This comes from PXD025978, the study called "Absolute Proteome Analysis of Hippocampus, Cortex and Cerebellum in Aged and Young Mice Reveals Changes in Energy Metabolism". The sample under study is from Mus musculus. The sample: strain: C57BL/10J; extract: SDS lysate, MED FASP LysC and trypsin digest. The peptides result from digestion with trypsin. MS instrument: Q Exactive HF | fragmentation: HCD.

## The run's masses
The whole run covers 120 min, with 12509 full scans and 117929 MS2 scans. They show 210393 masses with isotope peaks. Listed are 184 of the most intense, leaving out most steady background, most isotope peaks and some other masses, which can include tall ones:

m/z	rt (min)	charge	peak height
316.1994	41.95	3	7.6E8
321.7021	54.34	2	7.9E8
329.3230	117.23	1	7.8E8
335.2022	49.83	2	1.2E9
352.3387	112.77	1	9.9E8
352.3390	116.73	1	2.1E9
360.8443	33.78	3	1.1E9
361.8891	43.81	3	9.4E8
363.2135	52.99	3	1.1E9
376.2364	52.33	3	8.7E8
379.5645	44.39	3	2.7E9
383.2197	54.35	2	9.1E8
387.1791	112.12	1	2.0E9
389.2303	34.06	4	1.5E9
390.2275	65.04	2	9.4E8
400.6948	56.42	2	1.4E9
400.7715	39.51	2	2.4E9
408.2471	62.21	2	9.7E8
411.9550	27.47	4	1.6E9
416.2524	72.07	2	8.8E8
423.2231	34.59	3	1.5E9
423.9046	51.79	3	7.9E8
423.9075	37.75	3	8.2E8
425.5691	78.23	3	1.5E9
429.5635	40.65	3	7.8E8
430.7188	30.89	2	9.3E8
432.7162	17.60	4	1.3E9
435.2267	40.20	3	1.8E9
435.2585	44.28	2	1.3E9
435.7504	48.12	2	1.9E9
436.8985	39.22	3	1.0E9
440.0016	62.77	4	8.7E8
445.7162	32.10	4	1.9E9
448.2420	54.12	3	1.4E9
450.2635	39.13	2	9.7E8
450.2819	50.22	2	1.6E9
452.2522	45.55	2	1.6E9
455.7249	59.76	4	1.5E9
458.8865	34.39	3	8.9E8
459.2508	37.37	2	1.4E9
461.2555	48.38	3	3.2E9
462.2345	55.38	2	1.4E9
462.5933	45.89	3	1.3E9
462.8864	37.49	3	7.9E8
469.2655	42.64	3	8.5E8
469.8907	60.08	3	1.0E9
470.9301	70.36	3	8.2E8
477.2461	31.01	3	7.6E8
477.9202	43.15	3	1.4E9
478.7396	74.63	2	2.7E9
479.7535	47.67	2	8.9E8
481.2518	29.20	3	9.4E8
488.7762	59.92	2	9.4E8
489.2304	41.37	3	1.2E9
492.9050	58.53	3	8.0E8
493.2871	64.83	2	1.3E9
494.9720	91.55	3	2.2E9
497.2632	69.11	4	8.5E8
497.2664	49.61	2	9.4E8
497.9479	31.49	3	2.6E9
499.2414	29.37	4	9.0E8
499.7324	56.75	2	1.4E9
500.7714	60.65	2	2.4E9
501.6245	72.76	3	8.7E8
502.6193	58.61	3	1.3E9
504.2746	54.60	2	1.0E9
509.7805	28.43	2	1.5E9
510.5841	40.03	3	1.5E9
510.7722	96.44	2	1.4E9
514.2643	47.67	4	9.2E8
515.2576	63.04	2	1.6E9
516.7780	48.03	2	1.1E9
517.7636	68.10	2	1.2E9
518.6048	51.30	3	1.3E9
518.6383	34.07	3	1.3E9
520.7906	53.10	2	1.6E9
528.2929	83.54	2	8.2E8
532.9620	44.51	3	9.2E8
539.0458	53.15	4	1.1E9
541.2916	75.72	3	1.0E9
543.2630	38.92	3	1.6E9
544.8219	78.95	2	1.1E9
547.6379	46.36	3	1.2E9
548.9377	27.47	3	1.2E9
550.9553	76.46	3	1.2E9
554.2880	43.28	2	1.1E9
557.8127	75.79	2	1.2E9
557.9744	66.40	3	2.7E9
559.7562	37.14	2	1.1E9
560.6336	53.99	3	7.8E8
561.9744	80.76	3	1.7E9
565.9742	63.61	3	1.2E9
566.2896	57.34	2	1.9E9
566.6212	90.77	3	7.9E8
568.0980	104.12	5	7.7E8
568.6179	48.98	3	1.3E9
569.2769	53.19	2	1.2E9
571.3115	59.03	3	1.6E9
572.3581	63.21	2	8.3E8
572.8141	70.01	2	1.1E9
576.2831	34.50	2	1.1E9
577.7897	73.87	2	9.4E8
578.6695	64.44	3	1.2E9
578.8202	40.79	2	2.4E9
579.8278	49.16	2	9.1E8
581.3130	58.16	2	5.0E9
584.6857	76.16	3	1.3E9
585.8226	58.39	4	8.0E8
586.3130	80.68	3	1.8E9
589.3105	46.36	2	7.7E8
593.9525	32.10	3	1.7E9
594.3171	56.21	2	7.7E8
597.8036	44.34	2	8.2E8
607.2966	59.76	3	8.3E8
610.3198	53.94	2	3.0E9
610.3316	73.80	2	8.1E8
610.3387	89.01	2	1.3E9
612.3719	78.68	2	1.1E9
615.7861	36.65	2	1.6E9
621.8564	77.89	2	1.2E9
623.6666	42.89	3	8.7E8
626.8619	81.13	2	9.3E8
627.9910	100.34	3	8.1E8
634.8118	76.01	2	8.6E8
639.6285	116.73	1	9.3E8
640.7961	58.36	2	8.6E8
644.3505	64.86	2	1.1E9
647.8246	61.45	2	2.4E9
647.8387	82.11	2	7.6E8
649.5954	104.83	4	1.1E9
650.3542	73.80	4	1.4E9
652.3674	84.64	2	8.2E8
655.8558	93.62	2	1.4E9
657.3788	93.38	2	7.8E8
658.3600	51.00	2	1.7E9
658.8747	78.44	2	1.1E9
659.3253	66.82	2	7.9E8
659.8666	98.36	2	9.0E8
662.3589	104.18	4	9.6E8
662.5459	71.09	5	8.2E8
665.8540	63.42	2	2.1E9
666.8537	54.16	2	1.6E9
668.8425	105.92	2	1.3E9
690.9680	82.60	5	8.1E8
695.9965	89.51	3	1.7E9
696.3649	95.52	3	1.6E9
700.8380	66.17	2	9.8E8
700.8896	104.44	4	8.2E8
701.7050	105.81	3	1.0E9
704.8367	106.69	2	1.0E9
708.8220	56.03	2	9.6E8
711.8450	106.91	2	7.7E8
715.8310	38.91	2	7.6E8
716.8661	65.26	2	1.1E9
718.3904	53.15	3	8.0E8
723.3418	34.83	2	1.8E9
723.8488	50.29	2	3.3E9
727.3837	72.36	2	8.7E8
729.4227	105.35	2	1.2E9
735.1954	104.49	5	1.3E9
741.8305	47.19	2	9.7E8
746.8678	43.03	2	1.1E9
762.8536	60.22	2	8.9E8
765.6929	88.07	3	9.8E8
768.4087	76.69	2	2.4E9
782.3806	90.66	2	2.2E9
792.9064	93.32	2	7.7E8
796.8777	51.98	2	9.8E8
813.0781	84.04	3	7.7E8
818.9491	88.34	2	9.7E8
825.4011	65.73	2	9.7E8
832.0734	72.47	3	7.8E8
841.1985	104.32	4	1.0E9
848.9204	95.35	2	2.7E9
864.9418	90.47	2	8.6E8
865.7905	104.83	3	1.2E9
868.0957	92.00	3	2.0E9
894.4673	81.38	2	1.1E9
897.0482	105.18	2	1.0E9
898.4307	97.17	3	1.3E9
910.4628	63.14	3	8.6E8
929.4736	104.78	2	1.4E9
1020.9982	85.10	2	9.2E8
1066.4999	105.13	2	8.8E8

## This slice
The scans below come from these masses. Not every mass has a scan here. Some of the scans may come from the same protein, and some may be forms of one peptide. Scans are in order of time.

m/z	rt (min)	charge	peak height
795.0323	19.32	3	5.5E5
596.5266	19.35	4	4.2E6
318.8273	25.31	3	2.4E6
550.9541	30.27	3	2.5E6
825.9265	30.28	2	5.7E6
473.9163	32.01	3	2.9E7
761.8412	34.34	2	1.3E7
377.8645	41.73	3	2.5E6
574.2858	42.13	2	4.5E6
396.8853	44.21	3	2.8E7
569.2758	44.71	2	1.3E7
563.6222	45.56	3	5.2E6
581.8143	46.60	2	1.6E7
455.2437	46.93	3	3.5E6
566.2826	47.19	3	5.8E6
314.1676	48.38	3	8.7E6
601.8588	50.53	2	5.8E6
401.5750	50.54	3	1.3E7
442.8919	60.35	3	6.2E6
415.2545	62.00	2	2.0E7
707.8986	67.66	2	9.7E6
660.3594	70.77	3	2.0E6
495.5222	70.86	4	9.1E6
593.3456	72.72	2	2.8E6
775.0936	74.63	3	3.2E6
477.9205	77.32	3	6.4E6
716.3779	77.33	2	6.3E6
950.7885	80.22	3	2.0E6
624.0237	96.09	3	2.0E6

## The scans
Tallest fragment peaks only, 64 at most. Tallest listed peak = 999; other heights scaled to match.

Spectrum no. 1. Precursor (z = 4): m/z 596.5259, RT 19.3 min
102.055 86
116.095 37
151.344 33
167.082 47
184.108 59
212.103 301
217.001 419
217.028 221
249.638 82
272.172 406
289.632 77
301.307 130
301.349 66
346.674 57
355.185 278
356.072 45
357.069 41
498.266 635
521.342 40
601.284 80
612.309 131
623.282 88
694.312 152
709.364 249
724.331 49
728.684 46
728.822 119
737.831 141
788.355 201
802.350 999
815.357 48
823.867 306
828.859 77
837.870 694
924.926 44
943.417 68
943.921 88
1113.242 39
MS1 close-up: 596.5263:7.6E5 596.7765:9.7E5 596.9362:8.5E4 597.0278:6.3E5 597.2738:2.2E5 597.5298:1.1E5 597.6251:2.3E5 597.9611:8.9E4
Putative IDs:
1. AESGQRESRAEGESEAPNPEPR [0.90]
Protein: a variant or close relative of Serine/arginine-rich splicing factor 4 (Srsf4, Q8VE97)
Peaks accounted for:
m/z 802.35: b(15)++
m/z 837.87: b(16)++
m/z 498.27: y(4)
m/z 272.17: y(2)
m/z 212.10: internal PN
m/z 355.19: y(6)++
m/z 709.36: y(6)
m/z 694.31: b(13)++
m/z 737.83: b(14)++
m/z 612.31: y(5)
m/z 728.82: b(14)-H2O++
m/z 943.92: b(18)++ isotope
m/z 102.06: E immonium
m/z 249.64: y(4)++
m/z 601.28: b(11)++
m/z 828.86: b(16)-H2O++
m/z 943.42: b(18)++
m/z 184.11: internal PN-CO
m/z 346.67: y(6)-NH3++

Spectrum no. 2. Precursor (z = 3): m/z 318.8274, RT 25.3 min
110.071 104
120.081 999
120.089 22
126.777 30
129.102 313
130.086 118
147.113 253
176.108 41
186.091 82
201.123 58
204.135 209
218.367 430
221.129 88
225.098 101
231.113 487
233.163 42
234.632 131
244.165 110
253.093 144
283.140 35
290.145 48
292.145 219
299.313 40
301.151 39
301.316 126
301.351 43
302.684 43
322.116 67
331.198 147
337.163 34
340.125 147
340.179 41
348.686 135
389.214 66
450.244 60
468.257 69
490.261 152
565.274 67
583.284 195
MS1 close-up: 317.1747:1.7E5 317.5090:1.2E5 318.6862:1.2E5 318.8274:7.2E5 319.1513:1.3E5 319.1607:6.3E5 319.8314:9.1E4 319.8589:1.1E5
Putative IDs: unidentified

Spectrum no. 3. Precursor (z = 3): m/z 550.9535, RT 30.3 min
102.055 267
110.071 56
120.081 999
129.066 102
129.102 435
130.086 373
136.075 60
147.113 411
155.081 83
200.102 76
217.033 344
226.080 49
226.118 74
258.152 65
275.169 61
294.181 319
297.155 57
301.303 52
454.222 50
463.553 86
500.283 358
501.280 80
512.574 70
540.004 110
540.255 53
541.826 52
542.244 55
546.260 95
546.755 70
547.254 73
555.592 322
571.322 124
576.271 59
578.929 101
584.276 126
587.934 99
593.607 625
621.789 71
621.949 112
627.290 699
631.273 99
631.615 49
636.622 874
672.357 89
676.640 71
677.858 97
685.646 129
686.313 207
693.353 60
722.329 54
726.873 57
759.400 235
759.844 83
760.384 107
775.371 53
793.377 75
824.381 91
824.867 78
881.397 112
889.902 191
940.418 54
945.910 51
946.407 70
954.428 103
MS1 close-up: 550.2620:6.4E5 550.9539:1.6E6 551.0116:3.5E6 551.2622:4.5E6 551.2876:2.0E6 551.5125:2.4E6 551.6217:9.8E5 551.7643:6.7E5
Putative IDs:
1. AGAPPPSGSAVSTAPQQK [0.99]
Protein: SRSF protein kinase 2 (Srpk2, O54781)
Peaks accounted for:
m/z 129.10: y(1)-H2O
m/z 147.11: y(1)
m/z 130.09: y(1)-NH3
m/z 500.28: y(4)
m/z 759.40: y(7)
m/z 571.32: y(5)
m/z 129.07: b(2)
m/z 677.86: y(14)++
m/z 672.36: y(6)
m/z 200.10: b(3)
m/z 793.38: b(10)
m/z 226.12: internal GAP
m/z 275.17: y(2)
m/z 297.16: b(4)
m/z 775.37: b(10)-H2O

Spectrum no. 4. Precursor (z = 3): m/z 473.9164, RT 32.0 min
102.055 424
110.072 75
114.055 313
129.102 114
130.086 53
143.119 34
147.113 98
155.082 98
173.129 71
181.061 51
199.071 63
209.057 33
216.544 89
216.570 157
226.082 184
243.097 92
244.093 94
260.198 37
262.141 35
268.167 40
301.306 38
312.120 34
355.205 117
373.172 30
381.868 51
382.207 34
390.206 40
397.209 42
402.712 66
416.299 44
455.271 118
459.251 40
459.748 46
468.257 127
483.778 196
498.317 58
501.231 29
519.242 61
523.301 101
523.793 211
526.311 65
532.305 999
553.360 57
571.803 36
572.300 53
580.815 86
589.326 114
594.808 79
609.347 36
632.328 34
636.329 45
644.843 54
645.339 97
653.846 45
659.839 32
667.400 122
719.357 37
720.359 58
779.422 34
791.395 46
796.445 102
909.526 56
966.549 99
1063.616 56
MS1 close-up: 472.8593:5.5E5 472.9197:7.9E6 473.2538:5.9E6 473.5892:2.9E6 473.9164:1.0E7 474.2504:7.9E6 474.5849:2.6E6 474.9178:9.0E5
Putative IDs:
1. (+42.01)-AENPGLENHRIK [0.99]
Protein: Importin subunit alpha-4 (Kpna3, O35344)
Peaks accounted for:
m/z 532.31: y(9)++
m/z 102.06: E immonium
m/z 114.06: b(1)
m/z 523.79: y(9)-NH3++
m/z 483.78: y(8)++
m/z 226.08: internal EN-H2O
m/z 667.40: y(5)
m/z 455.27: y(7)++
m/z 355.21: y(9)+++
m/z 129.10: y(1)-H2O
m/z 589.33: y(10)++
m/z 796.45: y(6)
m/z 523.30: y(9)-H2O++
m/z 966.55: y(8)
m/z 147.11: y(1)
m/z 155.08: internal PG
m/z 645.34: y(11)-NH3++
m/z 244.09: internal EN
m/z 243.10: b(2)
m/z 580.82: y(10)-NH3++
m/z 110.07: H immonium
m/z 553.36: y(4)
m/z 1063.62: y(9)
m/z 909.53: y(7)
m/z 644.84: y(11)-H2O++
m/z 130.09: y(1)-NH3
m/z 653.85: y(11)++
m/z 416.30: y(3)
m/z 397.21: internal PGLE
m/z 268.17: internal PGL
m/z 390.21: y(6)-NH3++
m/z 260.20: y(2)
m/z 382.21: internal NPGL
m/z 779.42: y(6)-NH3
Looks chimeric with: ARLNATASLEQDK (3+, m/z 472.92): y(2) 262.14, y(4) 519.24, b(5) 526.31, y(5) 632.33, y(6) 719.36

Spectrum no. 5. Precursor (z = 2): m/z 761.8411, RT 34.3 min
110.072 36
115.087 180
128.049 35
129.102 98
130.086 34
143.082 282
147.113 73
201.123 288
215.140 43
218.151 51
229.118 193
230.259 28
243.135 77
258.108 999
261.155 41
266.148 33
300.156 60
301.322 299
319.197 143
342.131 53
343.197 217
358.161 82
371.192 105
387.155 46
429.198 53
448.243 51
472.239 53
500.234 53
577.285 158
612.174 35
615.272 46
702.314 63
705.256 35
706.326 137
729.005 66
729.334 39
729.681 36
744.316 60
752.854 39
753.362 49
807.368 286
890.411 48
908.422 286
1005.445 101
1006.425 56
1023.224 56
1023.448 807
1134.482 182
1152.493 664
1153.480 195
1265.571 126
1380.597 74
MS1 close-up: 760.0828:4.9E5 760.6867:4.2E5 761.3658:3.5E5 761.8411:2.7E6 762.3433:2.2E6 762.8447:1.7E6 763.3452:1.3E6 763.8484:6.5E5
Putative IDs:
1. AADLEDTTEEETAK [0.99]
Protein: SRSF protein kinase 2 (Srpk2, O54781)
Peaks accounted for:
m/z 258.11: b(3)
m/z 1023.45: y(9)
m/z 1152.49: y(10)
m/z 201.12: y(2)-NH3
m/z 807.37: y(7)
m/z 908.42: y(8)
m/z 143.08: b(2)
m/z 343.20: a(4)
m/z 229.12: internal DL
m/z 1134.48: y(10)-H2O
m/z 115.09: a(2)
m/z 577.29: y(5)
m/z 319.20: y(3)
m/z 706.33: y(6)
m/z 1265.57: y(11)
m/z 371.19: b(4)
m/z 1005.45: y(9)-H2O
m/z 129.10: y(1)-H2O
m/z 358.16: internal DLE
m/z 243.14: internal LE
m/z 1380.60: y(12)
m/z 147.11: y(1)
m/z 300.16: internal ADL
m/z 1006.43: y(9)-NH3
m/z 500.23: b(5)
m/z 429.20: internal ADLE
m/z 472.24: a(5)
m/z 448.24: y(4)
m/z 218.15: y(2)
m/z 890.41: y(8)-H2O
m/z 215.14: internal LE-CO
m/z 130.09: y(1)-NH3

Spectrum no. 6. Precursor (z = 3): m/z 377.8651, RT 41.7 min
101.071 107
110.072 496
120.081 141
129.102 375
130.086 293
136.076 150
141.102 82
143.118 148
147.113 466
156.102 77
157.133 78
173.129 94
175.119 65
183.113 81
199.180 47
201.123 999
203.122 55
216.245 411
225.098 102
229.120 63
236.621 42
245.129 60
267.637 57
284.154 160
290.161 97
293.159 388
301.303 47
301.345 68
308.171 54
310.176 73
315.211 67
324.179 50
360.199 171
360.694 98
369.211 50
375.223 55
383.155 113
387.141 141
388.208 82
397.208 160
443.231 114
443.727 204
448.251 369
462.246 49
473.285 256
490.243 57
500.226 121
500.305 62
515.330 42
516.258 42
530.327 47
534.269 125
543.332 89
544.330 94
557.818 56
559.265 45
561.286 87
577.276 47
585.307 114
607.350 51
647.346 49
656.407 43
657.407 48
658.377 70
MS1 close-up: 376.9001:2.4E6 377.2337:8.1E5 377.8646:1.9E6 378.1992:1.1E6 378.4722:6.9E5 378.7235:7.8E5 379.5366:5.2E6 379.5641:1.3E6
Putative IDs:
1. DIQGALHSYK [0.99]
Protein: Exocyst complex component 8 (Exoc8, Q6PGF7)
Peaks accounted for:
m/z 201.12: a(2)
m/z 110.07: H immonium
m/z 147.11: y(1)
m/z 129.10: y(1)-H2O
m/z 130.09: y(1)-NH3
m/z 443.73: y(8)-NH3++
m/z 397.21: y(3)
m/z 136.08: Y immonium
m/z 534.27: y(4)
m/z 443.23: y(8)-H2O++
m/z 101.07: Q immonium
m/z 388.21: y(7)++
m/z 310.18: y(2)
m/z 229.12: b(2)
m/z 267.64: y(4)++
m/z 324.18: y(5)++
m/z 647.35: y(5)
m/z 516.26: y(4)-H2O

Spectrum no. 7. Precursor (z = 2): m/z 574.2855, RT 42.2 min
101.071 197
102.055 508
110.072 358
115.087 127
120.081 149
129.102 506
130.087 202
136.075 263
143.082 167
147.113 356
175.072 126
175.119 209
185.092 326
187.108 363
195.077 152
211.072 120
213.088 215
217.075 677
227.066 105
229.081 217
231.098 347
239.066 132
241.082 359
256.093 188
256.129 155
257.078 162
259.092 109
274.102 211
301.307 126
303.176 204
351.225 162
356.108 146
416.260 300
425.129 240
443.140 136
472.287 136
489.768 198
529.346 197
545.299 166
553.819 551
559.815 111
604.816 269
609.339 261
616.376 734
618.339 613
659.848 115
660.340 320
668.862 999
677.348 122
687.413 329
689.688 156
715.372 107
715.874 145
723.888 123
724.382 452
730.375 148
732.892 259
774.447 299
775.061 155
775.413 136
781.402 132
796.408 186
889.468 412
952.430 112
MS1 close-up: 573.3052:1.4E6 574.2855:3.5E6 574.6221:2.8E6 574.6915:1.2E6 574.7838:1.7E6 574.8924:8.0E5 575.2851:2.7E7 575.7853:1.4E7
Putative IDs:
1. EEDSASLLQR [0.99]
Protein: X-linked retinitis pigmentosa GTPase regulator (Rpgr, Q9R0X5)
Peaks accounted for:
m/z 616.38: y(5)
m/z 102.06: a(1)
m/z 889.47: y(8)
m/z 241.08: b(2)-H2O
m/z 231.10: a(2)
m/z 687.41: y(6)
m/z 416.26: y(3)
m/z 774.45: y(7)
m/z 274.10: internal DSA
m/z 175.12: y(1)
m/z 303.18: y(2)
m/z 101.07: Q immonium
m/z 529.35: y(4)
m/z 256.09: internal DSA-H2O
m/z 356.11: b(3)-H2O
m/z 443.14: b(4)-H2O
m/z 259.09: b(2)

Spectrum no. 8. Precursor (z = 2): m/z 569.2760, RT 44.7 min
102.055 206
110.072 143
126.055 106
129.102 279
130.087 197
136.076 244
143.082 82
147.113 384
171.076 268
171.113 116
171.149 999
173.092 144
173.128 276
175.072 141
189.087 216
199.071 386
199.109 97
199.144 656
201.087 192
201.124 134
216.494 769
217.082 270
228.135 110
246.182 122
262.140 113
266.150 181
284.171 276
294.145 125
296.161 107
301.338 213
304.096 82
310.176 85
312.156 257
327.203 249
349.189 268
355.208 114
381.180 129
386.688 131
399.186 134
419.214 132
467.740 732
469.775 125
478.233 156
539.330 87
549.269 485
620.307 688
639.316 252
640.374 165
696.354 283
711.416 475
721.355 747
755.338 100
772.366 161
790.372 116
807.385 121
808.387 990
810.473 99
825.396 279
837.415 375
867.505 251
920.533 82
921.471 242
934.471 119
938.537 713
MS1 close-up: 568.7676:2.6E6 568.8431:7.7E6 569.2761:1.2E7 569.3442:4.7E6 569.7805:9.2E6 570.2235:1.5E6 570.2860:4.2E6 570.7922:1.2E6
Putative IDs:
1. ESLSTAAECVK [0.99]
Protein: Exocyst complex component 8 (Exoc8, Q6PGF7)
Peaks accounted for:
m/z 808.39: y(8)
m/z 721.36: y(7)
m/z 620.31: y(6)
m/z 549.27: y(5)
m/z 199.07: b(2)-H2O
m/z 147.11: y(1)
m/z 129.10: y(1)-H2O
m/z 217.08: b(2)
m/z 349.19: y(3)
m/z 312.16: b(3)-H2O
m/z 921.47: y(9)
m/z 189.09: a(2)
m/z 102.06: a(1)
m/z 130.09: y(1)-NH3
m/z 478.23: y(4)
m/z 399.19: b(4)-H2O
m/z 246.18: y(2)
m/z 790.37: y(8)-H2O
m/z 304.10: internal AEC
Looks chimeric with: VVAGVATALAHK (2+, m/z 568.84): b(2) 199.14, y(2) 284.17, b(4) 327.20, y(3) 355.21, y(5) 539.33, y(6) 640.37, y(7) 711.42, y(9) 867.51, y(10) 938.54

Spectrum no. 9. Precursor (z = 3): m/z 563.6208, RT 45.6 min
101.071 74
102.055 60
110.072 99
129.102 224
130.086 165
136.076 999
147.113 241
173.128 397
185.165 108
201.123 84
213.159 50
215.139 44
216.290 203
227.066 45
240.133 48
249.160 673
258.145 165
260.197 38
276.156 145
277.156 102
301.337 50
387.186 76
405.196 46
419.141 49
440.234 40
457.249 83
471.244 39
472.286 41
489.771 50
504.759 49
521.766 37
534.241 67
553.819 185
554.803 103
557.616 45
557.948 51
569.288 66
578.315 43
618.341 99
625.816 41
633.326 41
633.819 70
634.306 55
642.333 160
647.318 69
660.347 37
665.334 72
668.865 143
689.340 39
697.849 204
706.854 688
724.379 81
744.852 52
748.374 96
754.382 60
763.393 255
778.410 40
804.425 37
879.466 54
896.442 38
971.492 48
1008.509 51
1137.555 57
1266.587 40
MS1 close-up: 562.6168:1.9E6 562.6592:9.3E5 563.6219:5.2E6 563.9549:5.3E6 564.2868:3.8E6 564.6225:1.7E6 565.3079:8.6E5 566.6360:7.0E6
Putative IDs:
1. YIEERLHTLEEEK [0.99]
Protein: Structural maintenance of chromosomes protein 3 (Smc3, Q9CW03)
Peaks accounted for:
m/z 136.08: Y immonium
m/z 706.85: y(11)++
m/z 249.16: a(2)
m/z 763.39: y(12)++
m/z 147.11: y(1)
m/z 129.10: y(1)-H2O
m/z 697.85: y(11)-H2O++
m/z 258.15: y(2)-H2O
m/z 130.09: y(1)-NH3
m/z 642.33: y(10)++
m/z 276.16: y(2)
m/z 277.16: b(2)
m/z 110.07: H immonium
m/z 748.37: y(6)
m/z 387.19: y(3)-H2O
m/z 633.82: b(10)-H2O++
m/z 647.32: y(5)
m/z 534.24: y(4)
m/z 754.38: y(12)-H2O++
m/z 102.06: E immonium
m/z 557.95: p-NH3+++
m/z 405.20: y(3)
m/z 557.62: p-H2O+++
m/z 215.14: internal TL
m/z 578.32: b(9)++
m/z 633.33: y(10)-H2O++
m/z 471.24: b(7)++
m/z 521.77: b(8)++
m/z 804.43: b(6)

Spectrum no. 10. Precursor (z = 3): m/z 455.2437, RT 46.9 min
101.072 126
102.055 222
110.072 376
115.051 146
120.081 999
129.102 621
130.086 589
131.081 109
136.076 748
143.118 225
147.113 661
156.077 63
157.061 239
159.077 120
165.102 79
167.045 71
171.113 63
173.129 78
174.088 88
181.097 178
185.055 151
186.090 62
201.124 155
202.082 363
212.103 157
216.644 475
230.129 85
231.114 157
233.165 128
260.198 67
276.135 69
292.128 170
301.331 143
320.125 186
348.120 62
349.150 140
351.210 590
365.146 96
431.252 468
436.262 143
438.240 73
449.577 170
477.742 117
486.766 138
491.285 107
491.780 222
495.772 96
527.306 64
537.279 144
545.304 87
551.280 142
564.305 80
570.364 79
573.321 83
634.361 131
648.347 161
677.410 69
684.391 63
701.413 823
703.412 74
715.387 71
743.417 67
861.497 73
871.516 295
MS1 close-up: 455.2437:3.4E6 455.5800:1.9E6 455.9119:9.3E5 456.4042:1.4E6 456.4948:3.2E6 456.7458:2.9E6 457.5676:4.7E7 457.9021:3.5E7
Putative IDs:
1. SNYQGLPVRCVK [0.90]
Protein: SRSF protein kinase 2 (Srpk2, O54781)
Peaks accounted for:
m/z 701.41: y(6)
m/z 136.08: Y immonium
m/z 147.11: y(1)
m/z 129.10: y(1)-H2O
m/z 351.21: y(6)++
m/z 130.09: y(1)-NH3
m/z 202.08: b(2)
m/z 871.52: y(8)
m/z 491.78: y(9)-NH3++
m/z 185.06: b(2)-NH3
m/z 436.26: y(8)++
m/z 349.15: internal YQG
m/z 101.07: Q immonium
m/z 365.15: b(3)
m/z 174.09: a(2)
m/z 684.39: y(6)-NH3
m/z 348.12: b(3)-NH3

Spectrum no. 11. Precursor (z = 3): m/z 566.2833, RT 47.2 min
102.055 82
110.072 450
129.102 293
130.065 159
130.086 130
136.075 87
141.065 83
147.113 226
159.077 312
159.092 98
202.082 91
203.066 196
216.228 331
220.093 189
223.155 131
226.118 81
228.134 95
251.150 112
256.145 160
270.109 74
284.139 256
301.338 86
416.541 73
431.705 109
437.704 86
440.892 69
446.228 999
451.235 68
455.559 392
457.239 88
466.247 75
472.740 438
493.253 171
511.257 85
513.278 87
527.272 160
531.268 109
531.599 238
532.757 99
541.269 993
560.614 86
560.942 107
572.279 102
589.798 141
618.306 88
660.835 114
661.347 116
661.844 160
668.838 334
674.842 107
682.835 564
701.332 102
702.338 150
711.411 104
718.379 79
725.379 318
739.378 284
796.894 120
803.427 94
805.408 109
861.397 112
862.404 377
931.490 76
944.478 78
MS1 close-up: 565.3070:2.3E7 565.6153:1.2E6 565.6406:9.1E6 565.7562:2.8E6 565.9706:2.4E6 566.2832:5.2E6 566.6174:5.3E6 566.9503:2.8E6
Putative IDs:
1. RASAGECLRHPWLNS [0.90]
Protein: SRSF protein kinase 2 (Srpk2, O54781)
Peaks accounted for:
m/z 446.23: y(7)-H2O++
m/z 541.27: b(10)++
m/z 682.84: b(12)++
m/z 110.07: H immonium
m/z 472.74: b(9)++
m/z 159.08: internal AS
m/z 739.38: b(13)++
m/z 284.14: internal PW
m/z 203.07: y(2)-NH3
m/z 220.09: y(2)
m/z 256.15: internal PW-CO
m/z 589.80: b(11)++
m/z 572.28: b(6)
m/z 532.76: b(10)-NH3++
m/z 159.09: W immonium
m/z 228.13: internal LN
m/z 202.08: y(2)-H2O
m/z 141.07: internal AS-H2O
m/z 102.06: E immonium
m/z 944.48: b(9)

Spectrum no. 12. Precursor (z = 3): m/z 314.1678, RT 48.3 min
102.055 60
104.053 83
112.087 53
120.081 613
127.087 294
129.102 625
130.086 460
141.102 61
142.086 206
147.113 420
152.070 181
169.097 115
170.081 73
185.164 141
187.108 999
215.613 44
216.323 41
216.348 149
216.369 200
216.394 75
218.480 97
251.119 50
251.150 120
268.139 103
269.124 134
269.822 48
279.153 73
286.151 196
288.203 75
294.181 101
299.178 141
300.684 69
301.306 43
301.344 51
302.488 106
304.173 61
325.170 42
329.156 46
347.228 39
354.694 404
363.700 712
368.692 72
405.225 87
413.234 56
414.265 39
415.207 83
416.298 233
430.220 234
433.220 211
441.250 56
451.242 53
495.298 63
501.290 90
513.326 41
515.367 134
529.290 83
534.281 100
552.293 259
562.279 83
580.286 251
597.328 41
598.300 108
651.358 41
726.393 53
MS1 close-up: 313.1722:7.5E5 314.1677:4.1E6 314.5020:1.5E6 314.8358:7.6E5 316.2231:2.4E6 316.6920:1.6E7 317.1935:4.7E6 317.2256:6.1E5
Putative IDs:
1. DVERFFK [0.99]
Protein: Serine/arginine-rich splicing factor 4 (Srsf4, Q8VE97) (or a close relative)
Peaks accounted for:
m/z 187.11: a(2)
m/z 363.70: y(5)++
m/z 129.10: y(1)-H2O
m/z 120.08: F immonium
m/z 130.09: y(1)-NH3
m/z 147.11: y(1)
m/z 354.69: y(5)-H2O++
m/z 580.29: internal ERFF
m/z 433.22: internal ERF
m/z 299.18: y(4)++
m/z 294.18: y(2)
m/z 415.21: internal ERF-H2O
m/z 102.06: E immonium
m/z 413.23: y(6)++
m/z 441.25: y(3)
m/z 726.39: y(5)
m/z 451.24: internal RFF
m/z 112.09: R-NH3 immonium

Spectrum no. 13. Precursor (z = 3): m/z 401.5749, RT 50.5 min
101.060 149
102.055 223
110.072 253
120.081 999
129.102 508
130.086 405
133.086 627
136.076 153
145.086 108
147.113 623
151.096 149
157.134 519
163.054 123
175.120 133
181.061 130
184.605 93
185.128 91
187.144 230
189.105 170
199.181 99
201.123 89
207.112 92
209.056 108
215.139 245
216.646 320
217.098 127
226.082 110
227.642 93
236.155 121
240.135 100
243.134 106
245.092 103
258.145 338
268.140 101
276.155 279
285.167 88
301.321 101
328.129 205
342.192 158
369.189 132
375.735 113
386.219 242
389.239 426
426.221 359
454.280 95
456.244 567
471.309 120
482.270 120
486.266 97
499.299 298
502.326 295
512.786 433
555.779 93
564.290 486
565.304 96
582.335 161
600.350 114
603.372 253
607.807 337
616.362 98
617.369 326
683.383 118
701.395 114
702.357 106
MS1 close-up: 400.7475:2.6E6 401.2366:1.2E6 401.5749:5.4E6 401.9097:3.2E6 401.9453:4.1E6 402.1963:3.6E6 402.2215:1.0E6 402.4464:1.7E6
Putative IDs:
1. QRTLTTLLEK [0.99]
Protein: Exocyst complex component 8 (Exoc8, Q6PGF7)
Peaks accounted for:
m/z 147.11: y(1)
m/z 129.10: y(1)-H2O
m/z 389.24: y(3)
m/z 130.09: y(1)-NH3
m/z 258.15: y(2)-H2O
m/z 499.30: b(4)
m/z 502.33: y(4)
m/z 276.16: y(2)
m/z 603.37: y(5)
m/z 386.22: b(3)
m/z 102.06: E immonium
m/z 582.34: b(5)-H2O
m/z 342.19: b(6)-H2O++
m/z 369.19: b(3)-NH3
m/z 482.27: b(4)-NH3
m/z 683.38: b(6)-H2O
m/z 701.40: b(6)
m/z 600.35: b(5)
m/z 268.14: b(2)-NH3
m/z 184.61: b(3)-H2O++
m/z 285.17: b(2)

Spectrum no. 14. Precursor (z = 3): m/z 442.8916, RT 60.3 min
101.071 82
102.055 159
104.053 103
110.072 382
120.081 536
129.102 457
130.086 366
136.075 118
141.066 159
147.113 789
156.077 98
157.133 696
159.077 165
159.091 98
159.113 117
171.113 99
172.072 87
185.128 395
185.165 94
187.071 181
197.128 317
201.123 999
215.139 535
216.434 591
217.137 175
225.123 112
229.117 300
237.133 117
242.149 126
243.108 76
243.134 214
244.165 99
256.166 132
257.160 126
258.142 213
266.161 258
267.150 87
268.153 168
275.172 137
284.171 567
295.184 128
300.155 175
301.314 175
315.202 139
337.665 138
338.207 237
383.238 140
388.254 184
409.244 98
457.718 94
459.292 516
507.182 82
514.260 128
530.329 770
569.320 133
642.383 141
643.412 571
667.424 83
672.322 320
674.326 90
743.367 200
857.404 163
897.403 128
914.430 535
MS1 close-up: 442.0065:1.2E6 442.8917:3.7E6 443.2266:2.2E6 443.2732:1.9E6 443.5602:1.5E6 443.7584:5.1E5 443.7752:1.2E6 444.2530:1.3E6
Putative IDs:
1. IADLGNACWVHK [0.99]
Protein: SRSF protein kinase 2 (Srpk2, O54781) (or a close relative)
Peaks accounted for:
m/z 147.11: y(1)
m/z 157.13: a(2)
m/z 284.17: y(2)
m/z 914.43: y(8)
m/z 129.10: y(1)-H2O
m/z 185.13: b(2)
m/z 110.07: H immonium
m/z 130.09: y(1)-NH3
m/z 672.32: y(5)
m/z 266.16: y(2)-H2O
m/z 743.37: y(6)
m/z 300.16: b(3)
m/z 857.40: y(7)
m/z 383.24: y(3)
m/z 569.32: y(4)
m/z 514.26: y(9)++
m/z 897.40: y(8)-NH3
m/z 159.09: W immonium
m/z 457.72: y(8)++
m/z 243.11: internal GNA

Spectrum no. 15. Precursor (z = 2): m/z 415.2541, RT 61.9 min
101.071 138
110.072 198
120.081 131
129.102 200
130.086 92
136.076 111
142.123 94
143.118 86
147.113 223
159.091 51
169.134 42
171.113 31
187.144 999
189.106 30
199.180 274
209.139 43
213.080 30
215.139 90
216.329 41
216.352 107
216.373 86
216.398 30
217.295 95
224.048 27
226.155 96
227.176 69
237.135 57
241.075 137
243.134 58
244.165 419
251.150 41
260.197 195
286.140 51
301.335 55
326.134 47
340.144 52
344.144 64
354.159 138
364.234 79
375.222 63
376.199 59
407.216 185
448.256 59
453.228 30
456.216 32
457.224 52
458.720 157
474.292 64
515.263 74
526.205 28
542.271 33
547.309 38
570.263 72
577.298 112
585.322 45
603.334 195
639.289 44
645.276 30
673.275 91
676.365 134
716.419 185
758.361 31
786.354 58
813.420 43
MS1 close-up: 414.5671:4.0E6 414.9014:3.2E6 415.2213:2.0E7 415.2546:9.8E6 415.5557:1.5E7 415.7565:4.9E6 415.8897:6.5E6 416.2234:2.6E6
Putative IDs:
1. ILEVDLK [0.98]
Protein: Serine/arginine-rich splicing factor 4 (Srsf4, Q8VE97)
Peaks accounted for:
m/z 199.18: a(2)
m/z 147.11: y(1)
m/z 129.10: y(1)-H2O
m/z 260.20: y(2)
m/z 603.33: y(5)
m/z 716.42: y(6)
m/z 130.09: y(1)-NH3
m/z 227.18: b(2)
m/z 344.14: internal EVD
m/z 474.29: y(4)
m/z 375.22: y(3)
m/z 326.13: internal EVD-H2O
m/z 585.32: y(5)-H2O

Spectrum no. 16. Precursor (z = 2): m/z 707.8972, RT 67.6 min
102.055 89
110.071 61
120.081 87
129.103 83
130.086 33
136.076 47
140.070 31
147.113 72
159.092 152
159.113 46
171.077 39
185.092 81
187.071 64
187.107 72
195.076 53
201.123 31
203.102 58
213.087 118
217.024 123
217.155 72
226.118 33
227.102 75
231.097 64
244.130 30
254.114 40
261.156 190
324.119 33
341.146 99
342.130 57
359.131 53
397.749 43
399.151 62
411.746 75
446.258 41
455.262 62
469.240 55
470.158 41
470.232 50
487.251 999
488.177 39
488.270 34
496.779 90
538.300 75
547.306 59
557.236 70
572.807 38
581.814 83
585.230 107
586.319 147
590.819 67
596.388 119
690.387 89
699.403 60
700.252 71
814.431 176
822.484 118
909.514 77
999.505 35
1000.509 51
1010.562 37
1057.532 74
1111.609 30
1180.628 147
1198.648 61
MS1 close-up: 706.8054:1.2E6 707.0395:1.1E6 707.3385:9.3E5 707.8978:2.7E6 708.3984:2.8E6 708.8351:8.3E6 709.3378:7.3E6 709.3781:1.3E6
Putative IDs:
1. LLRVNPESTTSVV [0.99]
Protein: Exocyst complex component 8 (Exoc8, Q6PGF7)
Peaks accounted for:
m/z 1180.63: b(11)-H2O
m/z 596.39: b(5)
m/z 822.48: b(7)
m/z 496.78: b(9)-H2O++
m/z 102.06: E immonium
m/z 909.51: b(8)
m/z 411.75: b(7)++
m/z 217.16: y(2)
m/z 590.82: b(11)-H2O++
m/z 455.26: b(8)++
m/z 1198.65: b(11)
m/z 547.31: b(10)-H2O++
m/z 446.26: b(8)-H2O++
m/z 1010.56: b(9)
m/z 488.27: y(5)-H2O
m/z 1111.61: b(10)
Looks chimeric with: ETEGWDIVPENK (2+, m/z 708.84): y(1) 147.11, b(2) 231.10, y(2) 261.16, y(4) 487.25, y(5) 586.32, y(6) 699.40, y(7) 814.43, y(8) 1000.51, y(9) 1057.53

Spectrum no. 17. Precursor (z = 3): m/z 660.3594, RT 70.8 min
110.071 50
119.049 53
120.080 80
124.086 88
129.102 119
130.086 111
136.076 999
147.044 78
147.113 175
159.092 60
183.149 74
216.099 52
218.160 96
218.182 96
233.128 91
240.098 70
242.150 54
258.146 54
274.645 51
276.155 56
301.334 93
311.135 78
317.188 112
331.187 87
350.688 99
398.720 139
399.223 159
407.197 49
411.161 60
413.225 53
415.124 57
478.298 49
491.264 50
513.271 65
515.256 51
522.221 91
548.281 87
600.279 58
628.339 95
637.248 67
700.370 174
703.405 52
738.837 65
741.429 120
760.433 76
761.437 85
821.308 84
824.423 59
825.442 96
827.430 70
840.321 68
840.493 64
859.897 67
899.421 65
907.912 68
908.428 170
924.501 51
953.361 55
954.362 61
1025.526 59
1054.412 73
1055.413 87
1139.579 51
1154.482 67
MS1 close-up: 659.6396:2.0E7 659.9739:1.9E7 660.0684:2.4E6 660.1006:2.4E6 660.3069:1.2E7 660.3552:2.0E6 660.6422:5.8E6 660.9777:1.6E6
Putative IDs:
1. TRAADLLVNPLDPRNADK [0.90]
Protein: SRSF protein kinase 2 (Srpk2, O54781)
Peaks accounted for:
m/z 147.11: y(1)
m/z 700.37: y(6)
m/z 741.43: b(7)
m/z 129.10: y(1)-H2O
m/z 130.09: y(1)-NH3
m/z 350.69: y(6)++
m/z 628.34: b(6)
m/z 513.27: y(9)++
m/z 840.49: b(8)
m/z 1025.53: y(9)
m/z 1139.58: y(10)
m/z 515.26: b(5)

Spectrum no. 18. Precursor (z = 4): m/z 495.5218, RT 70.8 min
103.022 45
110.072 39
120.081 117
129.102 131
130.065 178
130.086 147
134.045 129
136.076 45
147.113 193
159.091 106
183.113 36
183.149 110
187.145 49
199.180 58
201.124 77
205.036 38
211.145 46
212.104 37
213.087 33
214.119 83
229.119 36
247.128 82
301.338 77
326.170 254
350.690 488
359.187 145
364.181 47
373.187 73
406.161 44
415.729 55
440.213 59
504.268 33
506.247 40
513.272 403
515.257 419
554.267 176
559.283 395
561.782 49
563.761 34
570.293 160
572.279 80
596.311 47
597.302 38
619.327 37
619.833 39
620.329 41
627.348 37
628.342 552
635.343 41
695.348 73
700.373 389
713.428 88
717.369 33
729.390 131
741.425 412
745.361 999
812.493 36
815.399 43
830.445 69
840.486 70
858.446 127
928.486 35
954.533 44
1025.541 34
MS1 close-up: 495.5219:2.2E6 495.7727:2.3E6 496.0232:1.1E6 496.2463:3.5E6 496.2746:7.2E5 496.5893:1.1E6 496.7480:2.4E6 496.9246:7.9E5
Same neutral mass as scan 17, at another charge and at about the same time. Recurring here: scan 17's b(6), b(7), b(8), y(1), y(6), y(6)++, y(9) and y(9)++.
Putative IDs:
1. TRAADLLVNPLDPRNADK [0.99]
Protein: SRSF protein kinase 2 (Srpk2, O54781)
Peaks accounted for:
m/z 628.34: b(6)
m/z 350.69: y(6)++
m/z 515.26: b(5)
m/z 741.43: b(7)
m/z 513.27: y(9)++
m/z 700.37: y(6)
m/z 326.17: internal PLD
m/z 147.11: y(1)
m/z 554.27: internal PRNAD
m/z 570.29: y(10)++
m/z 130.09: y(1)-NH3
m/z 129.10: y(1)-H2O
m/z 183.15: internal PL-CO
m/z 713.43: a(7)
m/z 214.12: internal VN
m/z 201.12: internal DL-CO
m/z 840.49: b(8)
m/z 440.21: internal NPLD
m/z 561.78: y(10)-NH3++
m/z 211.15: internal PL
m/z 954.53: b(9)
m/z 815.40: y(7)
m/z 619.83: y(11)++
m/z 212.10: internal NP
m/z 812.49: a(8)
m/z 229.12: internal DL
m/z 928.49: y(8)
m/z 1025.54: y(9)
m/z 504.27: y(9)-H2O++
m/z 213.09: internal DP

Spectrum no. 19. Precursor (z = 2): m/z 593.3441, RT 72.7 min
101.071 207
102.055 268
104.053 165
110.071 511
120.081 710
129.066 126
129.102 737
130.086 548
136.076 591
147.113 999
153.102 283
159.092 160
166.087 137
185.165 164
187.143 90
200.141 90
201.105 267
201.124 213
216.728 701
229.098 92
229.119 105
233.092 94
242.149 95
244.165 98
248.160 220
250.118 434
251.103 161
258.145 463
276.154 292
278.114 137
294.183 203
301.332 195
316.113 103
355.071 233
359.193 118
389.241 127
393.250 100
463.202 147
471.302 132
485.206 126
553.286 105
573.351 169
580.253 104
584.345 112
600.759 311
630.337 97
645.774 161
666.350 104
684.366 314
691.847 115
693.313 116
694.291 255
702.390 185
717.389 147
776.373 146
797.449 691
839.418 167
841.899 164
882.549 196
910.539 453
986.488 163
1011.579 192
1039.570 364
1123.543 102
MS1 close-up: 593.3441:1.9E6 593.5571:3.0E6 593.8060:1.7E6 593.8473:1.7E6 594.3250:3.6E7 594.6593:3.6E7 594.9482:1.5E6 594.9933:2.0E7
Relative to scan 13, the neutral mass is about 17.03 Da lighter. The peaks in common include that scan's y(1), y(2) and y(3). Shifted by that mass: scan 13's b(6) to 684.37.
Putative IDs:
1. (-17.03)-QRTLTTLLEK [0.90]
Protein: Exocyst complex component 8 (Exoc8, Q6PGF7)
Peaks accounted for:
m/z 147.11: y(1)
m/z 129.10: y(1)-H2O
m/z 797.45: b(7)
m/z 130.09: y(1)-NH3
m/z 258.15: y(2)-H2O
m/z 910.54: b(8)
m/z 1039.57: b(9)
m/z 684.37: b(6)
m/z 276.15: y(2)
m/z 102.06: E immonium
m/z 101.07: Q immonium
m/z 1011.58: a(9)
m/z 389.24: y(3)
m/z 584.35: p-H2O++
m/z 666.35: b(6)-H2O

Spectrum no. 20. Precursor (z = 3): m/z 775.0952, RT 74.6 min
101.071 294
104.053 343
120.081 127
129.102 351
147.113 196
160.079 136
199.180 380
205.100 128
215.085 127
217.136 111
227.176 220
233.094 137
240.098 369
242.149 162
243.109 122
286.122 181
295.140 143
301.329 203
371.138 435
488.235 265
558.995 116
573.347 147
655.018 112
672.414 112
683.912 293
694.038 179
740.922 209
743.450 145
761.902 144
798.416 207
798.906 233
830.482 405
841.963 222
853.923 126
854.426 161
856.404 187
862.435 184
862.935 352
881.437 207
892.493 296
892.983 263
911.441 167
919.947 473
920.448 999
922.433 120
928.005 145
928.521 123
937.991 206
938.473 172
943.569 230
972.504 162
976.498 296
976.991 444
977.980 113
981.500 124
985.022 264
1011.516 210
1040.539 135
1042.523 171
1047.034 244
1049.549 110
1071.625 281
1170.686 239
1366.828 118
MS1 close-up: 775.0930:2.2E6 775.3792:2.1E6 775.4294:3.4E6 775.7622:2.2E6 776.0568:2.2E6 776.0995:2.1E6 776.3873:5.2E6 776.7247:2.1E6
Putative IDs:
1. ILQNATSDNPVVQLSAVQAARK [0.99]
Protein: Importin subunit alpha-4 (Kpna3, O35344)
Peaks accounted for:
m/z 830.48: y(8)
m/z 199.18: a(2)
m/z 129.10: y(1)-H2O
m/z 892.49: y(17)++
m/z 101.07: Q immonium
m/z 683.91: y(13)++
m/z 1071.63: y(10)
m/z 985.02: y(19)++
m/z 1170.69: y(11)
m/z 943.57: y(9)
m/z 841.96: y(16)++
m/z 227.18: b(2)
m/z 147.11: y(1)
m/z 573.35: y(5)
m/z 743.45: y(7)
m/z 928.01: y(18)++
m/z 1040.54: y(20)-NH3++
m/z 1366.83: y(13)
m/z 672.41: y(6)

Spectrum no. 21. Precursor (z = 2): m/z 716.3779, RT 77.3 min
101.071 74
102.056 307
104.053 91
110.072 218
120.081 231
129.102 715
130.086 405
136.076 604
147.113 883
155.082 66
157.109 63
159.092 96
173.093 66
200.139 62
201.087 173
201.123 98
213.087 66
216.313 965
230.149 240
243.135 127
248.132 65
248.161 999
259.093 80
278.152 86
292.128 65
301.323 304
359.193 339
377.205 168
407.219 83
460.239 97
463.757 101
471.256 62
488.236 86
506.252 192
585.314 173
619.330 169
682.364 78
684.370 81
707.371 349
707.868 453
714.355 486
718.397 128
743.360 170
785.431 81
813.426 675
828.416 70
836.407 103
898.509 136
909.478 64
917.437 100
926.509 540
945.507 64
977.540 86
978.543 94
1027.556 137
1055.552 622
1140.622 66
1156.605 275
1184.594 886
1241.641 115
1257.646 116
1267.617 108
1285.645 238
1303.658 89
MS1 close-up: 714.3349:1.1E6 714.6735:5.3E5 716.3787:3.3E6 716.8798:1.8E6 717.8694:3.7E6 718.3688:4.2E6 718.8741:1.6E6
Putative IDs:
1. REWLEVLEETK [0.99]
Protein: Exocyst complex component 8 (Exoc8, Q6PGF7)
Peaks accounted for:
m/z 248.16: y(2)
m/z 1184.59: b(9)
m/z 147.11: y(1)
m/z 129.10: y(1)-H2O
m/z 813.43: b(6)
m/z 1055.55: b(8)
m/z 926.51: b(7)
m/z 714.36: b(5)
m/z 707.87: p-NH3++
m/z 130.09: y(1)-NH3
m/z 707.37: p-H2O++
m/z 359.19: y(3)-H2O
m/z 102.06: E immonium
m/z 1156.61: a(9)
m/z 230.15: y(2)-H2O
m/z 1285.65: b(10)
m/z 506.25: y(4)
m/z 585.31: b(4)
m/z 619.33: y(5)
m/z 377.21: y(3)
m/z 1027.56: a(8)
m/z 898.51: a(7)
m/z 718.40: y(6)
m/z 243.14: internal LE
m/z 1257.65: y(10)-H2O
m/z 463.76: b(7)++
m/z 159.09: W immonium
m/z 488.24: y(4)-H2O
m/z 407.22: b(6)++
m/z 785.43: a(6)
m/z 259.09: internal EE
m/z 909.48: b(7)-NH3

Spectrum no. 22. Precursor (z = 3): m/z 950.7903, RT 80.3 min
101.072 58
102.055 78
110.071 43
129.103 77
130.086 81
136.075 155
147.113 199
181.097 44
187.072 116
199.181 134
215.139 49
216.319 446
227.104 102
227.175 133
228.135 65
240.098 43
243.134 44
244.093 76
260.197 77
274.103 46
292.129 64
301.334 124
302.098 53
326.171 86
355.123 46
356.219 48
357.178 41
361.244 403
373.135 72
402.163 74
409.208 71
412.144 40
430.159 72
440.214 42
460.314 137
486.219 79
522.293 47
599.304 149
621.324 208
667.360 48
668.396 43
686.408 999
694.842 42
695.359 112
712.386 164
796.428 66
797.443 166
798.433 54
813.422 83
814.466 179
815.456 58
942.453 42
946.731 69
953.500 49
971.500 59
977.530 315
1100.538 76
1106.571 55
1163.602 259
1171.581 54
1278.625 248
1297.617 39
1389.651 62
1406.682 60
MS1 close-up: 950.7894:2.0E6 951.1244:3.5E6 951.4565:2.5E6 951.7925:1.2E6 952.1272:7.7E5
Putative IDs:
1. ILEENITSAEASGEQDGEYQPEVTLK [0.99]
Protein: SRSF protein kinase 2 (Srpk2, O54781)
Peaks accounted for:
m/z 686.41: y(6)
m/z 361.24: y(3)
m/z 977.53: y(8)
m/z 1163.60: y(10)
m/z 1278.63: y(11)
m/z 147.11: y(1)
m/z 814.47: y(7)
m/z 797.44: y(7)-NH3
m/z 712.39: b(6)
m/z 136.08: Y immonium
m/z 599.30: b(5)
m/z 460.31: y(4)
m/z 199.18: a(2)
m/z 227.18: b(2)
m/z 187.07: internal GE
m/z 695.36: b(6)-NH3
m/z 227.10: internal PE
m/z 326.17: internal PEV
m/z 130.09: y(1)-NH3
m/z 486.22: internal LEEN
m/z 102.06: E immonium
m/z 260.20: y(2)
m/z 129.10: y(1)-H2O
m/z 1100.54: b(10)
m/z 244.09: internal EN
m/z 402.16: internal SGEQ
m/z 430.16: internal GEQD
m/z 373.14: internal EEN
m/z 228.14: internal NI
m/z 292.13: internal YQ
m/z 1389.65: y(12)-NH3
m/z 1406.68: y(12)
m/z 971.50: b(9)
m/z 101.07: Q immonium
m/z 1106.57: y(9)
m/z 1171.58: b(11)
m/z 302.10: internal DGE
m/z 953.50: b(9)-H2O
m/z 215.14: internal IT
m/z 356.22: b(3)
m/z 355.12: internal EEN-H2O
m/z 274.10: internal SGE
m/z 243.13: internal LE
m/z 668.40: y(6)-H2O
m/z 694.84: y(12)-H2O++
m/z 357.18: internal ENI
m/z 1297.62: b(13)-H2O

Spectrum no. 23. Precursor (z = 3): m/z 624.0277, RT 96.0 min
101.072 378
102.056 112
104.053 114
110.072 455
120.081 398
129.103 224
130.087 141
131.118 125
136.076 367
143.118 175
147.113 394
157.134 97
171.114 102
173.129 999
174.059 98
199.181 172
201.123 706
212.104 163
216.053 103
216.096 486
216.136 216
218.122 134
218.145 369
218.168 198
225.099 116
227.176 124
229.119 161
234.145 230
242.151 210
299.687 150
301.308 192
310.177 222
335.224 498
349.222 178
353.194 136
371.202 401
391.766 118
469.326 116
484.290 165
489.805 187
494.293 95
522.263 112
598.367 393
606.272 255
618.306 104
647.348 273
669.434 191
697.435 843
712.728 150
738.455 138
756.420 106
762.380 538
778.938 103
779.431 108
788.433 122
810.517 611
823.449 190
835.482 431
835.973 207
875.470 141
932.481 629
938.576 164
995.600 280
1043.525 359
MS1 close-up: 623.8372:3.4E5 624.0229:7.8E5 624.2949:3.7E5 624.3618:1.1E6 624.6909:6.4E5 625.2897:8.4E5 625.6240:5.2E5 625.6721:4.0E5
Putative IDs:
1. SIIRQVLQGLDYLHSK [0.90]
Protein: SRSF protein kinase 2 (Srpk2, O54781)
Peaks accounted for:
m/z 173.13: a(2)
m/z 697.44: b(6)
m/z 201.12: b(2)
m/z 932.48: y(8)
m/z 810.52: b(7)
m/z 762.38: y(6)
m/z 110.07: H immonium
m/z 835.48: y(14)++
m/z 371.20: y(3)
m/z 147.11: y(1)
m/z 598.37: b(5)
m/z 101.07: Q immonium
m/z 136.08: Y immonium
m/z 1043.53: y(9)-NH3
m/z 995.60: b(9)
m/z 647.35: y(5)
m/z 234.15: y(2)
m/z 129.10: y(1)-H2O
m/z 216.14: y(2)-H2O
m/z 242.15: internal LQ
m/z 349.22: b(6)++
m/z 143.12: internal GL-CO
m/z 199.18: internal II-CO
m/z 484.29: y(4)
m/z 938.58: b(8)
m/z 229.12: internal LD
m/z 299.69: b(5)++
m/z 130.09: y(1)-NH3
m/z 875.47: y(7)
m/z 353.19: y(3)-H2O
m/z 227.18: internal II
m/z 225.10: internal HS
m/z 522.26: y(9)-NH3++
m/z 778.94: y(13)++
m/z 171.11: internal GL

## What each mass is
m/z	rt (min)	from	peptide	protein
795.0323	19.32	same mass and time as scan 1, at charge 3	AESGQRESRAEGESEAPNPEPR	a variant or close relative of Srsf4
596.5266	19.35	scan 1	AESGQRESRAEGESEAPNPEPR	a variant or close relative of Srsf4
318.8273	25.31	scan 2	no label	-
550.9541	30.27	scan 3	AGAPPPSGSAVSTAPQQK	Srpk2
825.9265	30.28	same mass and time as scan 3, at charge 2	AGAPPPSGSAVSTAPQQK	Srpk2
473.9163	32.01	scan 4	(+42.01)-AENPGLENHRIK	Kpna3
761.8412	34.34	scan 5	AADLEDTTEEETAK	Srpk2
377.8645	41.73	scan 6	DIQGALHSYK	Exoc8
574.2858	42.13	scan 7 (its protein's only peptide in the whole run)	EEDSASLLQR	Rpgr (rests on one peptide)
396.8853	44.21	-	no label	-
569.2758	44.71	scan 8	ESLSTAAECVK	Exoc8
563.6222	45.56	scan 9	YIEERLHTLEEEK	Smc3
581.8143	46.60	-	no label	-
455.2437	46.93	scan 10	SNYQGLPVRCVK	Srpk2
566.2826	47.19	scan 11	RASAGECLRHPWLNS	Srpk2
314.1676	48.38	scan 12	DVERFFK	Srsf4 (or a close relative)
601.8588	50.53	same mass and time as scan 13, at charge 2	QRTLTTLLEK	Exoc8
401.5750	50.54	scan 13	QRTLTTLLEK	Exoc8
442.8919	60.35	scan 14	IADLGNACWVHK	Srpk2 (or a close relative)
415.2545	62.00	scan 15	ILEVDLK	Srsf4
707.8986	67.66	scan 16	LLRVNPESTTSVV	Exoc8
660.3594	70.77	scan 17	TRAADLLVNPLDPRNADK	Srpk2
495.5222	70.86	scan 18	TRAADLLVNPLDPRNADK	Srpk2
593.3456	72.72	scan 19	(-17.03)-QRTLTTLLEK	Exoc8
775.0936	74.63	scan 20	ILQNATSDNPVVQLSAVQAARK	Kpna3
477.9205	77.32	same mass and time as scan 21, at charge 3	REWLEVLEETK	Exoc8
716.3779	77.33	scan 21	REWLEVLEETK	Exoc8
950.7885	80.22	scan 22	ILEENITSAEASGEQDGEYQPEVTLK	Srpk2
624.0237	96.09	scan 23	SIIRQVLQGLDYLHSK	Srpk2

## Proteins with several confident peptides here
- Scans 1, 12 and 15: 3 peptides of Serine/arginine-rich splicing factor 4 (Srsf4, Q8VE97) or of its close relatives.
- Scans 3, 5, 10, 11, 14, 17, 18, 22 and 23: 8 peptides of SRSF protein kinase 2 (Srpk2, O54781). These scans cover residues 178-205, 240-257, 299-338, 499-516, 521-532 and 667-681 of its 681 residues. 1 of the peptides could also come from a close relative.
- Scans 4 and 20: 2 peptides of Importin subunit alpha-4 (Kpna3, O35344). These scans cover residues 2-13 and 76-97 of its 521 residues.
- Scans 6, 8, 13, 16, 19 and 21: 5 peptides of Exocyst complex component 8 (Exoc8, Q6PGF7). These scans cover residues 150-159, 262-272, 504-514, 541-550 and 704-716 of its 716 residues.